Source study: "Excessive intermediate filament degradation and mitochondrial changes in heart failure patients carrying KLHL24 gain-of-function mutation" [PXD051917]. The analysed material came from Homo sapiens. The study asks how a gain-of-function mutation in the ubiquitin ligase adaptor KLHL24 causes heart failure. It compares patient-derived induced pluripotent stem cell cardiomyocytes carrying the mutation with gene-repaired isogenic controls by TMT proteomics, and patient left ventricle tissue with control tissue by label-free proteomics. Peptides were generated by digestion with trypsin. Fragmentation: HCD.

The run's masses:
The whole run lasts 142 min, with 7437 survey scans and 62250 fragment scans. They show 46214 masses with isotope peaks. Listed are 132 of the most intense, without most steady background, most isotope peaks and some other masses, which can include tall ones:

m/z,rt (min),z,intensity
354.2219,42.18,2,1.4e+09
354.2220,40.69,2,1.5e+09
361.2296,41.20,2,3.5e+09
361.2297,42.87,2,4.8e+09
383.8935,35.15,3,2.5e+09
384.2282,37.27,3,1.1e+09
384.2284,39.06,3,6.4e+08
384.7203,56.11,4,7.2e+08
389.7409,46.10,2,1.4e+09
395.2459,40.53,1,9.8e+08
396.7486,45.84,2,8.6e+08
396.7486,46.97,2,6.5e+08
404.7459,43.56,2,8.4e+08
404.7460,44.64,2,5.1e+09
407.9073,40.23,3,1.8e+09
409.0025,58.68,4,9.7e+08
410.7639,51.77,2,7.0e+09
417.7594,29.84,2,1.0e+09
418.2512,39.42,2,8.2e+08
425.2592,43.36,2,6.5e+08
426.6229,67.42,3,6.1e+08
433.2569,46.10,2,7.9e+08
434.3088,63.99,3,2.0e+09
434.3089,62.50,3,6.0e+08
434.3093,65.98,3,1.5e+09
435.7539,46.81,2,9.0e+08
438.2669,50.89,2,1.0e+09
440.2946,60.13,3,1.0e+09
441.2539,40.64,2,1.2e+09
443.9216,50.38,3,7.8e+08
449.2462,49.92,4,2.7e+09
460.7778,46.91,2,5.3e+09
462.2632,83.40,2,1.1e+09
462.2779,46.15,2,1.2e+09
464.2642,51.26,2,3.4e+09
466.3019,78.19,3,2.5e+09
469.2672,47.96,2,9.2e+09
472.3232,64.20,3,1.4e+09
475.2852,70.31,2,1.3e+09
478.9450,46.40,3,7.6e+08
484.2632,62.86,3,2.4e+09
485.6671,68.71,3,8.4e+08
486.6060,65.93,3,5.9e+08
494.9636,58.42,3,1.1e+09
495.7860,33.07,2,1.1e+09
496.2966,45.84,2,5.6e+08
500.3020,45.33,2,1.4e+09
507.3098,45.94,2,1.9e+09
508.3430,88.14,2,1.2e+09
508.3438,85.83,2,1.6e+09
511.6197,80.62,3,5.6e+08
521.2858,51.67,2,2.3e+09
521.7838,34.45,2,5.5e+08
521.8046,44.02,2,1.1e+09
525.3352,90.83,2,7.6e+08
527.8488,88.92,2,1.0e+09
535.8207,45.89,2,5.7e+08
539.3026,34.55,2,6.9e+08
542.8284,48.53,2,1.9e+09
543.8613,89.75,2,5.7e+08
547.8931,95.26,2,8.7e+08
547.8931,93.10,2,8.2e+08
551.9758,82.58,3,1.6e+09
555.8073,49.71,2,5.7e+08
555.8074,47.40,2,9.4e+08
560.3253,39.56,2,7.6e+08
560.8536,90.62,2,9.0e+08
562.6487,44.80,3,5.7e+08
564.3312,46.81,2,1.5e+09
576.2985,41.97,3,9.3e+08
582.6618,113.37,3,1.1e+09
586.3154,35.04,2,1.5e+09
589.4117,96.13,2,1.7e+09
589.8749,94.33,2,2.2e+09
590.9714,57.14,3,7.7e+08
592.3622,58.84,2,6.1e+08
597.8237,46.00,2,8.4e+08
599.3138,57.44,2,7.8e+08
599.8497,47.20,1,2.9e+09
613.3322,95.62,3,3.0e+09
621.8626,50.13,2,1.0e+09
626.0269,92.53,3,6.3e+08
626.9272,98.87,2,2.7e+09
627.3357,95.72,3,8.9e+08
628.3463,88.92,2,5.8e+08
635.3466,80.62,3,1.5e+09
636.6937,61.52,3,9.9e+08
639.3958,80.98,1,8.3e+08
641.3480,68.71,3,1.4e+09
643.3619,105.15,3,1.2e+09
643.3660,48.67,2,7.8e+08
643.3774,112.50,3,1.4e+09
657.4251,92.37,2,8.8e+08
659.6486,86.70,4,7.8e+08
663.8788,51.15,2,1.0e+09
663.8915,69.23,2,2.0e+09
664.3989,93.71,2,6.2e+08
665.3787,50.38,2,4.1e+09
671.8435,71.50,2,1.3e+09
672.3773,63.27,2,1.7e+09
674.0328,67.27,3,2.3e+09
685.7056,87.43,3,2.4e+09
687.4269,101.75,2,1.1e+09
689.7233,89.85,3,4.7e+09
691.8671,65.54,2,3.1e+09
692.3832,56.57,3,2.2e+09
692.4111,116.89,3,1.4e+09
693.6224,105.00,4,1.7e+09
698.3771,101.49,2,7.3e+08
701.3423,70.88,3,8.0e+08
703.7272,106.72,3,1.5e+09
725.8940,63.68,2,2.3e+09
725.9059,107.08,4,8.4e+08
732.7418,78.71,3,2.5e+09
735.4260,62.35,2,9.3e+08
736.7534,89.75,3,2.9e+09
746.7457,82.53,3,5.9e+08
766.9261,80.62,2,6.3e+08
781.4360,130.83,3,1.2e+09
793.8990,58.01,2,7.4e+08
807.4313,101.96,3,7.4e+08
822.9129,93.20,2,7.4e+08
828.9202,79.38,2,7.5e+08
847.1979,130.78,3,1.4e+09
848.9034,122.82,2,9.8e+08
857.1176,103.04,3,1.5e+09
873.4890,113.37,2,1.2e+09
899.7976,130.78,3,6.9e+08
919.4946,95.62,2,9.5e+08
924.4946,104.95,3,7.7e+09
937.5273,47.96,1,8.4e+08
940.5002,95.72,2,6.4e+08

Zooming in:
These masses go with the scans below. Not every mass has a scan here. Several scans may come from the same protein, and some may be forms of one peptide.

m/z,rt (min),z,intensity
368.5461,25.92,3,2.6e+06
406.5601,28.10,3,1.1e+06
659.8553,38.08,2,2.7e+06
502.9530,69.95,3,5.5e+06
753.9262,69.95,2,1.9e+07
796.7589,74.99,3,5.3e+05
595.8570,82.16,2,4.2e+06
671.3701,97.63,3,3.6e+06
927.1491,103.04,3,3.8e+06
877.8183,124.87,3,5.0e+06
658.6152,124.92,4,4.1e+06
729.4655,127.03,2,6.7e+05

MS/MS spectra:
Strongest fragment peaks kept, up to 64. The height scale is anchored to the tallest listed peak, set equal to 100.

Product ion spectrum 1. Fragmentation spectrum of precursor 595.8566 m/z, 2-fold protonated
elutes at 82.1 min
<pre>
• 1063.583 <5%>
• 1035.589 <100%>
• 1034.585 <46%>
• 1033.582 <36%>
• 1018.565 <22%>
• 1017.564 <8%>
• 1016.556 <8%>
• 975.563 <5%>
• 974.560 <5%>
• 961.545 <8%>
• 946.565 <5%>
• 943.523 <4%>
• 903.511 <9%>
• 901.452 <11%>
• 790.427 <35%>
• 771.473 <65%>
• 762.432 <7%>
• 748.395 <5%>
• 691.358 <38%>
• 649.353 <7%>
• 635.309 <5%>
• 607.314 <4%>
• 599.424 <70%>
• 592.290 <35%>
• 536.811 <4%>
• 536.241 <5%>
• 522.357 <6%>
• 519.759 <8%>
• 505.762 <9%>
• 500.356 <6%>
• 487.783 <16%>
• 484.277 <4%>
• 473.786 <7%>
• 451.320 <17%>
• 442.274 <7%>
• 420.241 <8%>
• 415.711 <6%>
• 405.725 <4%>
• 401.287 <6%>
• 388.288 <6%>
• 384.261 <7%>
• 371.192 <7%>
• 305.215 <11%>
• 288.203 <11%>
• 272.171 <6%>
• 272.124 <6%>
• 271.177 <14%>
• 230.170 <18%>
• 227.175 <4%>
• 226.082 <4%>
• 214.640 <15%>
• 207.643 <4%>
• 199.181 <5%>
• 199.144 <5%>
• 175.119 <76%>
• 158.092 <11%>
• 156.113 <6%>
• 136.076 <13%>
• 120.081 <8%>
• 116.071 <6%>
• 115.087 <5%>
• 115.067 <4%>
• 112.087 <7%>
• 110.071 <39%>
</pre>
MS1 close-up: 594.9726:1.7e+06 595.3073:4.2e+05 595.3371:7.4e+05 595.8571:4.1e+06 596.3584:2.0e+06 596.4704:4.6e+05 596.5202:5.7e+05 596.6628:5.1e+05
Explained peaks: 175.119 y1 | 288.203 y2 | 401.287 y3 | 500.356 y4 | 599.424 y5 | 771.473 y7 | 420.241 b1 | 592.290 b3 | 691.358 b4 | 790.427 b5 | 903.511 b6 | 158.092 y1-NH3 | 271.177 y2-NH3 | 384.261 y3-NH3 | 762.432 a5 | 199.144 internal-VV | 199.181 internal-IL-CO | 227.175 internal-IL | 272.124 internal-GDV | 371.192 internal-GDVV | 112.087 Imm-R-NH3 | 305.215 tag ion
Proposed peptides:
* (tmtpro)-DGDVVILR [99%]

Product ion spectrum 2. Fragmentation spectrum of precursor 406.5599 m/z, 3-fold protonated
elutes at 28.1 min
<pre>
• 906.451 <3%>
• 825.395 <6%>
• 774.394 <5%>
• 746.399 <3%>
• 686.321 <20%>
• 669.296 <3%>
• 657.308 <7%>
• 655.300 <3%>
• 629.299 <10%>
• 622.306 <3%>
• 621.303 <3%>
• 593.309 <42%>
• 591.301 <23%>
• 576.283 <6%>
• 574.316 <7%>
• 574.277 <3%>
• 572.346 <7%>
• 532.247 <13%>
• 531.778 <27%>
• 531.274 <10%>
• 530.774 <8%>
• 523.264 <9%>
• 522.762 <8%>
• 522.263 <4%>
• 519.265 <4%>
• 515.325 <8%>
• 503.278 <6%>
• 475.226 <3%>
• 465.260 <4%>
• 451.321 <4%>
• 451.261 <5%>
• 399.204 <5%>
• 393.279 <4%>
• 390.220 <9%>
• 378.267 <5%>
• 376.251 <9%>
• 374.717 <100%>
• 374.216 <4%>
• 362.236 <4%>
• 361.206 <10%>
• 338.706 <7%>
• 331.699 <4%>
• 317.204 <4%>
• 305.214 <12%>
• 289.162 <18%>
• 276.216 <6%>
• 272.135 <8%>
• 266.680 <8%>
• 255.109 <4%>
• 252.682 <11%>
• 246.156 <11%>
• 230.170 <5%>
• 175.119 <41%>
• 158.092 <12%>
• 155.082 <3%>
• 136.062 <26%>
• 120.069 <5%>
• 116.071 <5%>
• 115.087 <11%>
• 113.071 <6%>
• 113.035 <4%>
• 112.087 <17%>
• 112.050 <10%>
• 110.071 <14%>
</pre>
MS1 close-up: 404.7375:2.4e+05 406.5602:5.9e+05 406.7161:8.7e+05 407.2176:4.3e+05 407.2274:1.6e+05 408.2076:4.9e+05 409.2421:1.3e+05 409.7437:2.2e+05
Explained peaks: 175.119 y1 | 289.162 y2 | 475.226 y4 | 532.247 y5 | 629.299 y6 | 686.321 y7 | 376.251 b1 | 266.680 b2++ | 465.260 b7++ | 158.092 y1-NH3 | 272.135 y2-NH3 | 669.296 y7-NH3 | 825.395 y8-NH3 | 515.325 b2-NH3 | 572.346 b3-NH3 | 112.087 Imm-R-NH3 | 305.214 tag ion
Proposed peptides:
* (tmtpro)-ARGPGGENR [99%]

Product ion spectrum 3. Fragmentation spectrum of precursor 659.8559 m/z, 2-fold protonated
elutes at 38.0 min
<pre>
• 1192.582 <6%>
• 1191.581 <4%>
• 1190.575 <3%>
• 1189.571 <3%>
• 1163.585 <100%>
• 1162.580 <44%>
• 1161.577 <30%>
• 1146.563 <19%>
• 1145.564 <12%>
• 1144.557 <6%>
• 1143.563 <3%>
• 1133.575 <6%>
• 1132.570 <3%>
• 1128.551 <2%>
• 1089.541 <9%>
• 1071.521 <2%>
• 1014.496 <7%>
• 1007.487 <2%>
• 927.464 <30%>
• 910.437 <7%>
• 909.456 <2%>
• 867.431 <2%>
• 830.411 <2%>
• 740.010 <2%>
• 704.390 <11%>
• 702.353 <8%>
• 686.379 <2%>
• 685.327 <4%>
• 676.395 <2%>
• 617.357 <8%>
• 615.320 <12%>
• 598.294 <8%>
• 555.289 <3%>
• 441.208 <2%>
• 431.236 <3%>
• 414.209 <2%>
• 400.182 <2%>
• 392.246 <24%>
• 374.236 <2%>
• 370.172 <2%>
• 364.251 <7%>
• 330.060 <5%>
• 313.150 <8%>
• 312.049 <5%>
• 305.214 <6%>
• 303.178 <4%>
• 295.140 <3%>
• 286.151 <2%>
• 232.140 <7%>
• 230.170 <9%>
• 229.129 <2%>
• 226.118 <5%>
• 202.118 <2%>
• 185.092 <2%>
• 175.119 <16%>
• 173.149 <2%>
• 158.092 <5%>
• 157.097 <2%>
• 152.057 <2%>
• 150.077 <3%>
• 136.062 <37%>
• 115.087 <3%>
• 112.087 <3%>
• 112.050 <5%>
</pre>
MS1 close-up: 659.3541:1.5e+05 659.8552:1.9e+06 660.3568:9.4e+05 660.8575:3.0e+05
Explained peaks: 175.119 y1 | 303.178 y3 | 431.236 y4 | 615.320 y6 | 702.353 y7 | 830.411 y8 | 927.464 y9 | 392.246 b1 | 617.357 b3 | 704.390 b4 | 158.092 y1-NH3 | 229.129 y2-NH3 | 286.151 y3-NH3 | 414.209 y4-NH3 | 598.294 y6-NH3 | 685.327 y7-NH3 | 909.456 y9-H2O | 910.437 y9-NH3 | 686.379 b4-H2O | 364.251 a1 | 676.395 a4 | 295.140 internal-PQS-H2O | 313.150 internal-PQS | 370.172 internal-PSQG | 400.182 internal-QSPS | 441.208 internal-PSQGA | 112.087 Imm-R-NH3 | 305.214 tag ion
Proposed peptides:
* (tmtpro)-SPQSPSQGAR [99%]

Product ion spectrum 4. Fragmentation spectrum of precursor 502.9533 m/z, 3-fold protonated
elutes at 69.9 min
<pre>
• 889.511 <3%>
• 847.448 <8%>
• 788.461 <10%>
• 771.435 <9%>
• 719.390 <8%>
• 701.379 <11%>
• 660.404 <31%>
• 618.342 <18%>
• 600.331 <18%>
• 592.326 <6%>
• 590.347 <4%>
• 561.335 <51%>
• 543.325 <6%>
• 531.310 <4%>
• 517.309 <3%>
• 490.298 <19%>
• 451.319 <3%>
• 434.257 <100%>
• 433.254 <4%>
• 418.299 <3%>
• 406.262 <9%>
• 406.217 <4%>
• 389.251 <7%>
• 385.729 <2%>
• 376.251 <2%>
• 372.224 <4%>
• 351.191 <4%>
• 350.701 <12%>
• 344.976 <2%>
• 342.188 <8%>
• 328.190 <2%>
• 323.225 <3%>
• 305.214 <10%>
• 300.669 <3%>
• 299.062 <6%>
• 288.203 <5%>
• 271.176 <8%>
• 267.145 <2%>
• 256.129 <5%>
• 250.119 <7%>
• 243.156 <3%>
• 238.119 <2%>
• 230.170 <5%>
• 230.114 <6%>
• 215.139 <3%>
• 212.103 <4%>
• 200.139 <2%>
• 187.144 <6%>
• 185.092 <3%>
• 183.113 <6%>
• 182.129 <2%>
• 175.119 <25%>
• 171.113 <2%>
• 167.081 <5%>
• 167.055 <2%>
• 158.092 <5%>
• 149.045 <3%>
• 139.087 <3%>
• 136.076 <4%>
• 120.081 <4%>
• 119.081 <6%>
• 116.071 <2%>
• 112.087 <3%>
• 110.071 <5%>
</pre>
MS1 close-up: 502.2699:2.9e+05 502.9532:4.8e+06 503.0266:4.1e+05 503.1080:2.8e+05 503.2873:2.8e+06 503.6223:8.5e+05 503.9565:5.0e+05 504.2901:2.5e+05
Explained peaks: 175.119 y1 | 288.203 y2 | 389.251 y3 | 490.298 y4 | 561.335 y5 | 660.404 y6 | 788.461 y7 | 889.511 y8 | 434.257 b1 | 531.310 b2 | 618.342 b3 | 719.390 b4 | 847.448 b5 | 158.092 y1-NH3 | 271.176 y2-NH3 | 372.224 y3-NH3 | 543.325 y5-H2O | 771.435 y7-NH3 | 385.729 y7-H2O++ | 600.331 b3-H2O | 701.379 b4-H2O | 406.262 a1 | 590.347 a3 | 167.081 internal-PS-H2O | 171.113 internal-VA | 185.092 internal-PS | 187.144 internal-TL-CO | 212.103 internal-TQ-H2O | 215.139 internal-TL | 230.114 internal-TQ | 112.087 Imm-R-NH3 | 305.214 tag ion
Proposed peptides:
* (tmtpro)-EPSTQVATTLR [99%]

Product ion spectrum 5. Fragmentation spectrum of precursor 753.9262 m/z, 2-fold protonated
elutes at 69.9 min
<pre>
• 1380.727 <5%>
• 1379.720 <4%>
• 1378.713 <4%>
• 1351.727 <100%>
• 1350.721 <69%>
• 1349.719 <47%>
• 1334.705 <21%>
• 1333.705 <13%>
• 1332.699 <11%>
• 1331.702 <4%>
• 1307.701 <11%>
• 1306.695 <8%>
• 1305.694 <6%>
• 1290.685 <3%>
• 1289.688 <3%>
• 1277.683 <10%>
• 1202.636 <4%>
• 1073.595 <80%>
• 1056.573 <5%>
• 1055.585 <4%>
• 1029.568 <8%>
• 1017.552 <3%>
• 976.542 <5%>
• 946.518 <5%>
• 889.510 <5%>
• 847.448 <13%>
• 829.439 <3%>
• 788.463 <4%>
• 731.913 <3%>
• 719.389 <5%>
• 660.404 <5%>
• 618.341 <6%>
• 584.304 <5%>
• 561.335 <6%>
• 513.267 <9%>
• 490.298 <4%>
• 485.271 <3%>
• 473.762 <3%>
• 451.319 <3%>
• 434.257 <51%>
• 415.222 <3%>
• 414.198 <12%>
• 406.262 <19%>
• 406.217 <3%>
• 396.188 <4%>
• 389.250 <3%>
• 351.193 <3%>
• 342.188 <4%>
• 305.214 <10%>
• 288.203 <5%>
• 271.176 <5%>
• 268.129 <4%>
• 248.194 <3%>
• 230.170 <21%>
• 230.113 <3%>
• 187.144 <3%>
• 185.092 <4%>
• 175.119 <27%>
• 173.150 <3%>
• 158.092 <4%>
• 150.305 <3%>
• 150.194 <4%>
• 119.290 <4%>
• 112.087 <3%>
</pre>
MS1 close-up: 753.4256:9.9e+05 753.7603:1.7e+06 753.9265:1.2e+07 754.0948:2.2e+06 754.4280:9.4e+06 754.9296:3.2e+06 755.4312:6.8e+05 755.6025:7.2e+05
Same neutral mass as scan 4, at another charge and at about the same time. The peaks in common include that scan's y1, y2, y3, y4, y5, y6, y7 and y8.
Explained peaks: 175.119 y1 | 288.203 y2 | 389.250 y3 | 490.298 y4 | 561.335 y5 | 660.404 y6 | 788.463 y7 | 889.510 y8 | 976.542 y9 | 1073.595 y10 | 434.257 b1 | 618.341 b3 | 719.389 b4 | 847.448 b5 | 946.518 b6 | 1017.552 b7 | 158.092 y1-NH3 | 271.176 y2-NH3 | 1055.585 y10-H2O | 1056.573 y10-NH3 | 829.439 b5-H2O | 406.262 a1 | 414.198 internal-PSTQ | 513.267 internal-PSTQV | 584.304 internal-PSTQVA | 112.087 Imm-R-NH3 | 305.214 tag ion
Proposed peptides:
* (tmtpro)-EPSTQVATTLR [99%]

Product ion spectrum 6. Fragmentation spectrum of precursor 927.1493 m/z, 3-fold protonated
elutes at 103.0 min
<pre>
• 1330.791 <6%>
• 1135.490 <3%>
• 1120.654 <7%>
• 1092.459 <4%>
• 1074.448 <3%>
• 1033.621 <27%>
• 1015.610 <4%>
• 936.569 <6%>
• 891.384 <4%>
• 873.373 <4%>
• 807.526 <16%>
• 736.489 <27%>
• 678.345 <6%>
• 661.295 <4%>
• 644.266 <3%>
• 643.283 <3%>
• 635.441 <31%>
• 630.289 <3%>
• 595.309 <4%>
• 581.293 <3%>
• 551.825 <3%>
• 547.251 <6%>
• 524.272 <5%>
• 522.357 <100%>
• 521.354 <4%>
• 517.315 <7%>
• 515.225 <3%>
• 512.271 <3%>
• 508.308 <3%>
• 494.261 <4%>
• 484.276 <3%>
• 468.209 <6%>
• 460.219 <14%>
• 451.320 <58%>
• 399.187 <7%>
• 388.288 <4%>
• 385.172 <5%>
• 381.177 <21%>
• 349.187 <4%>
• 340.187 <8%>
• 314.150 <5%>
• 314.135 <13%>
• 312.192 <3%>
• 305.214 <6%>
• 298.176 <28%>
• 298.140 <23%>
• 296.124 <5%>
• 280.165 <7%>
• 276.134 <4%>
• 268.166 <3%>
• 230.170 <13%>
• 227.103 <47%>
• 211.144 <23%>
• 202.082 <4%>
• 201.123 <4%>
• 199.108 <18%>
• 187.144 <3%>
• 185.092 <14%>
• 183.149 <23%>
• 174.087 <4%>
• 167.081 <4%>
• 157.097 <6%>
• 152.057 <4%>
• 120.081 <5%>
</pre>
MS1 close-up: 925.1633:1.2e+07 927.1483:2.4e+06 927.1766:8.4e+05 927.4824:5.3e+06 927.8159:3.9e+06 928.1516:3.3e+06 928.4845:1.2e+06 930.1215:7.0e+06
Explained peaks: 451.320 y1 | 522.357 y2 | 635.441 y3 | 736.489 y4 | 807.526 y5 | 936.569 y6 | 1033.621 y7 | 517.315 y7++ | 1120.654 y8 | 1330.791 y10 | 202.082 b2 | 661.295 b6 | 1015.610 y7-H2O | 508.308 y7-H2O++ | 551.825 y8-H2O++ | 515.225 b5-H2O | 643.283 b6-H2O | 644.266 b6-NH3 | 1092.459 b11-H2O | 174.087 a2 | 157.097 internal-SP-CO | 167.081 internal-SP-H2O | 183.149 internal-IP-CO | 185.092 internal-SP | 199.108 internal-PE-CO | 201.123 internal-LS | 211.144 internal-IP | 227.103 internal-PE | 276.134 internal-FQ | 280.165 internal-PLS-H2O | 296.124 internal-SPE-H2O | 298.140 internal-PEA | 298.176 internal-PLS | 314.135 internal-SPE | 340.187 internal-PEI | 385.172 internal-SPEA | 399.187 internal-PEAT | 460.219 internal-PSFQ | 512.271 internal-PEATL | 524.272 internal-PLSPE | 547.251 internal-PSFQS | 595.309 internal-PLSPEA | 120.081 Imm-F | 305.214 tag ion
Proposed peptides:
* NSPSFQSTSSSPEIPLSPEATLAK(tmtpro) [90%]

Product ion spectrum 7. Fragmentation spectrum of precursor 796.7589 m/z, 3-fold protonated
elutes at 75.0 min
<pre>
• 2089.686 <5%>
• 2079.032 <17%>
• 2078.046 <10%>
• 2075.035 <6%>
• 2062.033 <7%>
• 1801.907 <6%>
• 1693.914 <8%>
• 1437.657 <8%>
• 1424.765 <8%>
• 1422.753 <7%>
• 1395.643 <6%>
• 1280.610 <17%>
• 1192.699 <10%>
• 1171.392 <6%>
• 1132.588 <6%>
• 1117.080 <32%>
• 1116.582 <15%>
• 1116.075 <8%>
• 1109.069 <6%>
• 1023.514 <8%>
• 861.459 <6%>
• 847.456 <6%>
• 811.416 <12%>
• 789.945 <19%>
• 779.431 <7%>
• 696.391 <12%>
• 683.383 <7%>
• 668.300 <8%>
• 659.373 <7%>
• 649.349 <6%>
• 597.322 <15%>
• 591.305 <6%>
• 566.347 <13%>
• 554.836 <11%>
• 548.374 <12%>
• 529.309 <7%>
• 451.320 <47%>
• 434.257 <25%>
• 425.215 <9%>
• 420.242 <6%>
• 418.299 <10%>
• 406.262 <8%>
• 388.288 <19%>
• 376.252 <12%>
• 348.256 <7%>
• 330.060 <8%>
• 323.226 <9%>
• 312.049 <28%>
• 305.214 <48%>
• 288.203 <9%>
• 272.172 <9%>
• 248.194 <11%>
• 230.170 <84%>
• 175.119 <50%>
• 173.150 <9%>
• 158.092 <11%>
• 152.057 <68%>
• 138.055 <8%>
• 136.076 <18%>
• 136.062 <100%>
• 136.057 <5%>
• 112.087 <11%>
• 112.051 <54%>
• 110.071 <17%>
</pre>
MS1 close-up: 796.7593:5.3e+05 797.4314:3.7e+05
Explained peaks: 175.119 y1 | 425.215 y3 | 668.300 y5 | 1023.514 y8 | 1280.610 y10 | 1395.643 y11 | 376.252 b1 | 554.836 b5++ | 683.383 b7++ | 158.092 y1-NH3 | 348.256 a1 | 112.087 Imm-R-NH3 | 136.076 Imm-Y | 305.214 tag ion
Proposed peptides:
* (tmtpro)-AANK(tmtpro)DQELIENESYR [99%]

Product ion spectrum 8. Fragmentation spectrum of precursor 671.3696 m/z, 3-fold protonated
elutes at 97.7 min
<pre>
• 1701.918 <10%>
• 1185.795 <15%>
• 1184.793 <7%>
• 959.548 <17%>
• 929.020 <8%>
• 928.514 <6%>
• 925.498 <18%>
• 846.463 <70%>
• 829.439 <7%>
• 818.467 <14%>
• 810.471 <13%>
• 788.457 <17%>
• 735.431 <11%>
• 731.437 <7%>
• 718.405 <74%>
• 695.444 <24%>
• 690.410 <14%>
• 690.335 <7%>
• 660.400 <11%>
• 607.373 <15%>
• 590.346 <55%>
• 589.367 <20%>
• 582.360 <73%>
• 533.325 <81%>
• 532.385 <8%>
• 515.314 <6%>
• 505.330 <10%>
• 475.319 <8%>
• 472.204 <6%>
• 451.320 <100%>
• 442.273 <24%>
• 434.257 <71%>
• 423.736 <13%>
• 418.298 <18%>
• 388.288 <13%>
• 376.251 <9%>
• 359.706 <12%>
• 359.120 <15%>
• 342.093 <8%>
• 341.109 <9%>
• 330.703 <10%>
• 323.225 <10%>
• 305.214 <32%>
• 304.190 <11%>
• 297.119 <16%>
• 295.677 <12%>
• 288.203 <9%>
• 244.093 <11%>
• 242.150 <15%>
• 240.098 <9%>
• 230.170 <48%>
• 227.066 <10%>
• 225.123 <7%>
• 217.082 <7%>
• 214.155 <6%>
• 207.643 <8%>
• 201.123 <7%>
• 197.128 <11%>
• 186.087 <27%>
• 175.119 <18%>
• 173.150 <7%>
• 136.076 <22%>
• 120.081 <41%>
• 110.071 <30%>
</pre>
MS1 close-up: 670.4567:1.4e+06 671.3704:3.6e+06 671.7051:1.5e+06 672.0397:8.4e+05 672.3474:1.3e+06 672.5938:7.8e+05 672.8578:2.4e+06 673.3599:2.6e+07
Explained peaks: 451.320 y1 | 582.360 y2 | 695.444 y3 | 810.471 y4 | 925.498 y5 | 434.257 b1 | 533.325 b2 | 590.346 b3 | 718.405 b4 | 846.463 b5 | 959.548 b6 | 515.314 b2-H2O | 829.439 b5-NH3 | 505.330 a2 | 690.410 a4 | 818.467 a5 | 186.087 internal-GQ | 214.155 internal-QL-CO | 242.150 internal-QL | 244.093 internal-QD | 359.120 internal-QDD | 472.204 internal-LQDD | 305.214 tag ion
Proposed peptides:
* (tmtpro)-EVGQQLQDDLMK(tmtpro) [99%]

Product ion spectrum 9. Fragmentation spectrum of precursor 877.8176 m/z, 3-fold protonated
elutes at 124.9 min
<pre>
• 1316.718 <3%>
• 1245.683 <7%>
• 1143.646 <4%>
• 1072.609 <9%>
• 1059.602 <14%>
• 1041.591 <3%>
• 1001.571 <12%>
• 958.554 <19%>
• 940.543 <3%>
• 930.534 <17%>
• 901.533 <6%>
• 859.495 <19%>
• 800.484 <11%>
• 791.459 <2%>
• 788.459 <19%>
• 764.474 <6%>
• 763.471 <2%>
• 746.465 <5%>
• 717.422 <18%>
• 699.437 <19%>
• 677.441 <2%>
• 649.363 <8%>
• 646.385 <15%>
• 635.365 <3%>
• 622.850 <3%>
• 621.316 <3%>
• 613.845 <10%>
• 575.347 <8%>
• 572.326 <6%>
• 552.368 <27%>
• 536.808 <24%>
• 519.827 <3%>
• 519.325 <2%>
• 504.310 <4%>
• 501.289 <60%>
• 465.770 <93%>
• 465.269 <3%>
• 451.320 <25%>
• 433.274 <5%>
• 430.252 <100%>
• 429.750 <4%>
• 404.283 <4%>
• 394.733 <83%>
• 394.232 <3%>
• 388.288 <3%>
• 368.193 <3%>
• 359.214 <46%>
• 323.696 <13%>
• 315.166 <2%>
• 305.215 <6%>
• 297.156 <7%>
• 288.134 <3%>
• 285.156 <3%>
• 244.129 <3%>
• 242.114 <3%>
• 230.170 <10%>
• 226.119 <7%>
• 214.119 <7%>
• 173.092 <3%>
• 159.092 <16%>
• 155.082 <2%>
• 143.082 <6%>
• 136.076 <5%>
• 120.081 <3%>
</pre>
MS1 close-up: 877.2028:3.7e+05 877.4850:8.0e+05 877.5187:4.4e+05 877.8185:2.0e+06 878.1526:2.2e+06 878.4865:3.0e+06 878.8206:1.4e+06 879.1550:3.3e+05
Explained peaks: 451.320 y1 | 552.368 y2 | 699.437 y3 | 800.484 y4 | 901.533 y5 | 958.554 y6 | 1059.602 y7 | 1245.683 y8 | 1316.718 y9 | 433.274 b1 | 504.310 b2 | 575.347 b3 | 646.385 b4 | 717.422 b5 | 788.459 b6 | 859.495 b7 | 930.534 b8 | 1001.571 b9 | 1072.609 b10 | 1143.646 b11 | 940.543 y6-H2O | 1041.591 y7-H2O | 214.119 internal-AAA | 226.119 internal-AAT-H2O | 244.129 internal-AAT | 285.156 internal-AAAA | 315.166 internal-AAAT | 120.081 Imm-F | 159.092 Imm-W | 305.215 tag ion
Proposed peptides:
* (tmtpro)-QAAAAAAAAAATAAWTGTTFTK(tmtpro) [99%]

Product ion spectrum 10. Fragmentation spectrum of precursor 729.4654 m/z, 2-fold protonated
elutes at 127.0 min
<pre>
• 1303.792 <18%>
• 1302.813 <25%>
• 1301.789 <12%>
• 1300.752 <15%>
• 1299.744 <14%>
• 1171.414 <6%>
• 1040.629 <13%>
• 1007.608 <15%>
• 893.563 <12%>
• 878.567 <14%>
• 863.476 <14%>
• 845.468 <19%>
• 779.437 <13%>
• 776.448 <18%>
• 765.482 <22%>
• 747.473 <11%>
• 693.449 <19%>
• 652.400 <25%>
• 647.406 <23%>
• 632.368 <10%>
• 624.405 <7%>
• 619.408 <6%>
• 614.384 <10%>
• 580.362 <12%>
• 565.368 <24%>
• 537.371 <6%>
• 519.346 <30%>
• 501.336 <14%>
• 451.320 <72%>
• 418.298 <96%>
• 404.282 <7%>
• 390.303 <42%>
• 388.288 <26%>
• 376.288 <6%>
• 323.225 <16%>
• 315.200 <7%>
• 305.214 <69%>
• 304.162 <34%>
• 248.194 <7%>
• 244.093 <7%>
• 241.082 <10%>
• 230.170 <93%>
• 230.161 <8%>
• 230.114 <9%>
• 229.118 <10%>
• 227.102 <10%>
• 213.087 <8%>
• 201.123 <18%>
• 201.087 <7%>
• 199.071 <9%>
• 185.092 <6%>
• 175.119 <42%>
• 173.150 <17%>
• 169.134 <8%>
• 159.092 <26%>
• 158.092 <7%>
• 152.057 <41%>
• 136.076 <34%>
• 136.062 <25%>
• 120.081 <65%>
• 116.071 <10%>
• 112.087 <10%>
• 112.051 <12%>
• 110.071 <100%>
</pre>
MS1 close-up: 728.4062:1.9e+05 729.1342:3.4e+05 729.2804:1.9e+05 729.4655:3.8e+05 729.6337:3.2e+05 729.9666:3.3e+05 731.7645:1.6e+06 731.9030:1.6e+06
Explained peaks: 451.320 y1 | 580.362 y2 | 693.449 y3 | 893.563 y5 | 1040.629 y6 | 418.298 b1 | 565.368 b2 | 652.400 b3 | 765.482 b4 | 878.567 b5 | 1007.608 b6 | 747.473 b4-H2O | 390.303 a1 | 537.371 a2 | 624.405 a3 | 120.081 Imm-F | 305.214 tag ion
Proposed peptides:
* (tmtpro)-IFSLLEK(tmtpro) [99%]

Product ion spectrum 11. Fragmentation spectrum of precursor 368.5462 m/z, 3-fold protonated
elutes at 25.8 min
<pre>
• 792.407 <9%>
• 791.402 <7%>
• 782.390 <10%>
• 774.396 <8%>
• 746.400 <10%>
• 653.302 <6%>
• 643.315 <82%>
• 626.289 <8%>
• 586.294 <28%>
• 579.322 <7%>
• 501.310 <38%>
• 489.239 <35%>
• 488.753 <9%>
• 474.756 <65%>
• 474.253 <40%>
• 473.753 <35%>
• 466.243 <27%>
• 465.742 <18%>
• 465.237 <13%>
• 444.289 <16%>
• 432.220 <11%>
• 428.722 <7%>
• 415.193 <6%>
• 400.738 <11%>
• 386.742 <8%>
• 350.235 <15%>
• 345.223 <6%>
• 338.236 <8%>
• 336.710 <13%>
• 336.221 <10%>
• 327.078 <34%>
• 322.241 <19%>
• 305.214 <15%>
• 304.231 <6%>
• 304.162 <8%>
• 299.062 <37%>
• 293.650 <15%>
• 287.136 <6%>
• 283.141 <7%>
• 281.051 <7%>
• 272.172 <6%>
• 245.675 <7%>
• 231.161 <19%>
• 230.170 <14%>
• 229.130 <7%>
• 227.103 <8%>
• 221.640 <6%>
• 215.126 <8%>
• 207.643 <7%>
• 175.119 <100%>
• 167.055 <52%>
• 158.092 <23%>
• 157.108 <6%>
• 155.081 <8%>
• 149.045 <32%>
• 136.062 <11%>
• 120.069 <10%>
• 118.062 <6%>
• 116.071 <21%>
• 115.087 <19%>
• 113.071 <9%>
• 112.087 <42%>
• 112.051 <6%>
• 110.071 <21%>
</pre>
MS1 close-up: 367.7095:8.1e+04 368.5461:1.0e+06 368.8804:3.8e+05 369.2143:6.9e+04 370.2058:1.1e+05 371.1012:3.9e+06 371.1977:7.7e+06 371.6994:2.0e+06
Explained peaks: 175.119 y1 | 304.162 y2 | 432.220 y3 | 489.239 y4 | 586.294 y5 | 293.650 y5++ | 643.315 y6 | 231.161 b1++ | 336.710 b4++ | 400.738 b5++ | 157.108 y1-H2O | 158.092 y1-NH3 | 287.136 y2-NH3 | 415.193 y3-NH3 | 626.289 y6-NH3 | 501.310 b2-NH3 | 283.141 internal-PGQ | 112.087 Imm-R-NH3 | 305.214 tag ion
Proposed peptides:
* (tmtpro)-RGPGQER [99%]

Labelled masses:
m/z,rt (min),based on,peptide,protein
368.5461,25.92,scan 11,(tmtpro)-RGPGQER,ALKBH5
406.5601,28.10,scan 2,(tmtpro)-ARGPGGENR,PROB1
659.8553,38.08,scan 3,(tmtpro)-SPQSPSQGAR,PROB1
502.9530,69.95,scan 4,(tmtpro)-EPSTQVATTLR,NACA
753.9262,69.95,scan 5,(tmtpro)-EPSTQVATTLR,NACA
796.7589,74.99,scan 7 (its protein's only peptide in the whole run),(tmtpro)-AANK(tmtpro)DQELIENESYR,CCSER2 (rests on one peptide)
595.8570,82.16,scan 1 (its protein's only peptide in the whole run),(tmtpro)-DGDVVILR,DDI2 (rests on one peptide)
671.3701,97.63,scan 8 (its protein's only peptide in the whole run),(tmtpro)-EVGQQLQDDLMK(tmtpro),SRGAP2 (or a close relative) (rests on one peptide)
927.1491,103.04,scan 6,NSPSFQSTSSSPEIPLSPEATLAK(tmtpro),NACA
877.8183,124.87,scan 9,(tmtpro)-QAAAAAAAAAATAAWTGTTFTK(tmtpro),ZFR
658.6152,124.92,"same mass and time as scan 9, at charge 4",(tmtpro)-QAAAAAAAAAATAAWTGTTFTK(tmtpro),ZFR
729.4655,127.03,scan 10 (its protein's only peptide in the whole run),(tmtpro)-IFSLLEK(tmtpro),WDR19 (rests on one peptide)

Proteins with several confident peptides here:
- Scans 2 and 3: 2 peptides of Proline-rich basic protein 1 (PROB1, E7EW31). These scans cover residues 753-761 and 862-871 of its 1015 residues.
- Scans 4, 5 and 6: 2 peptides of Nascent polypeptide-associated complex subunit alpha, muscle-specific form (NACA, E9PAV3). These scans cover residues 492-502 and 569-592 of its 2078 residues.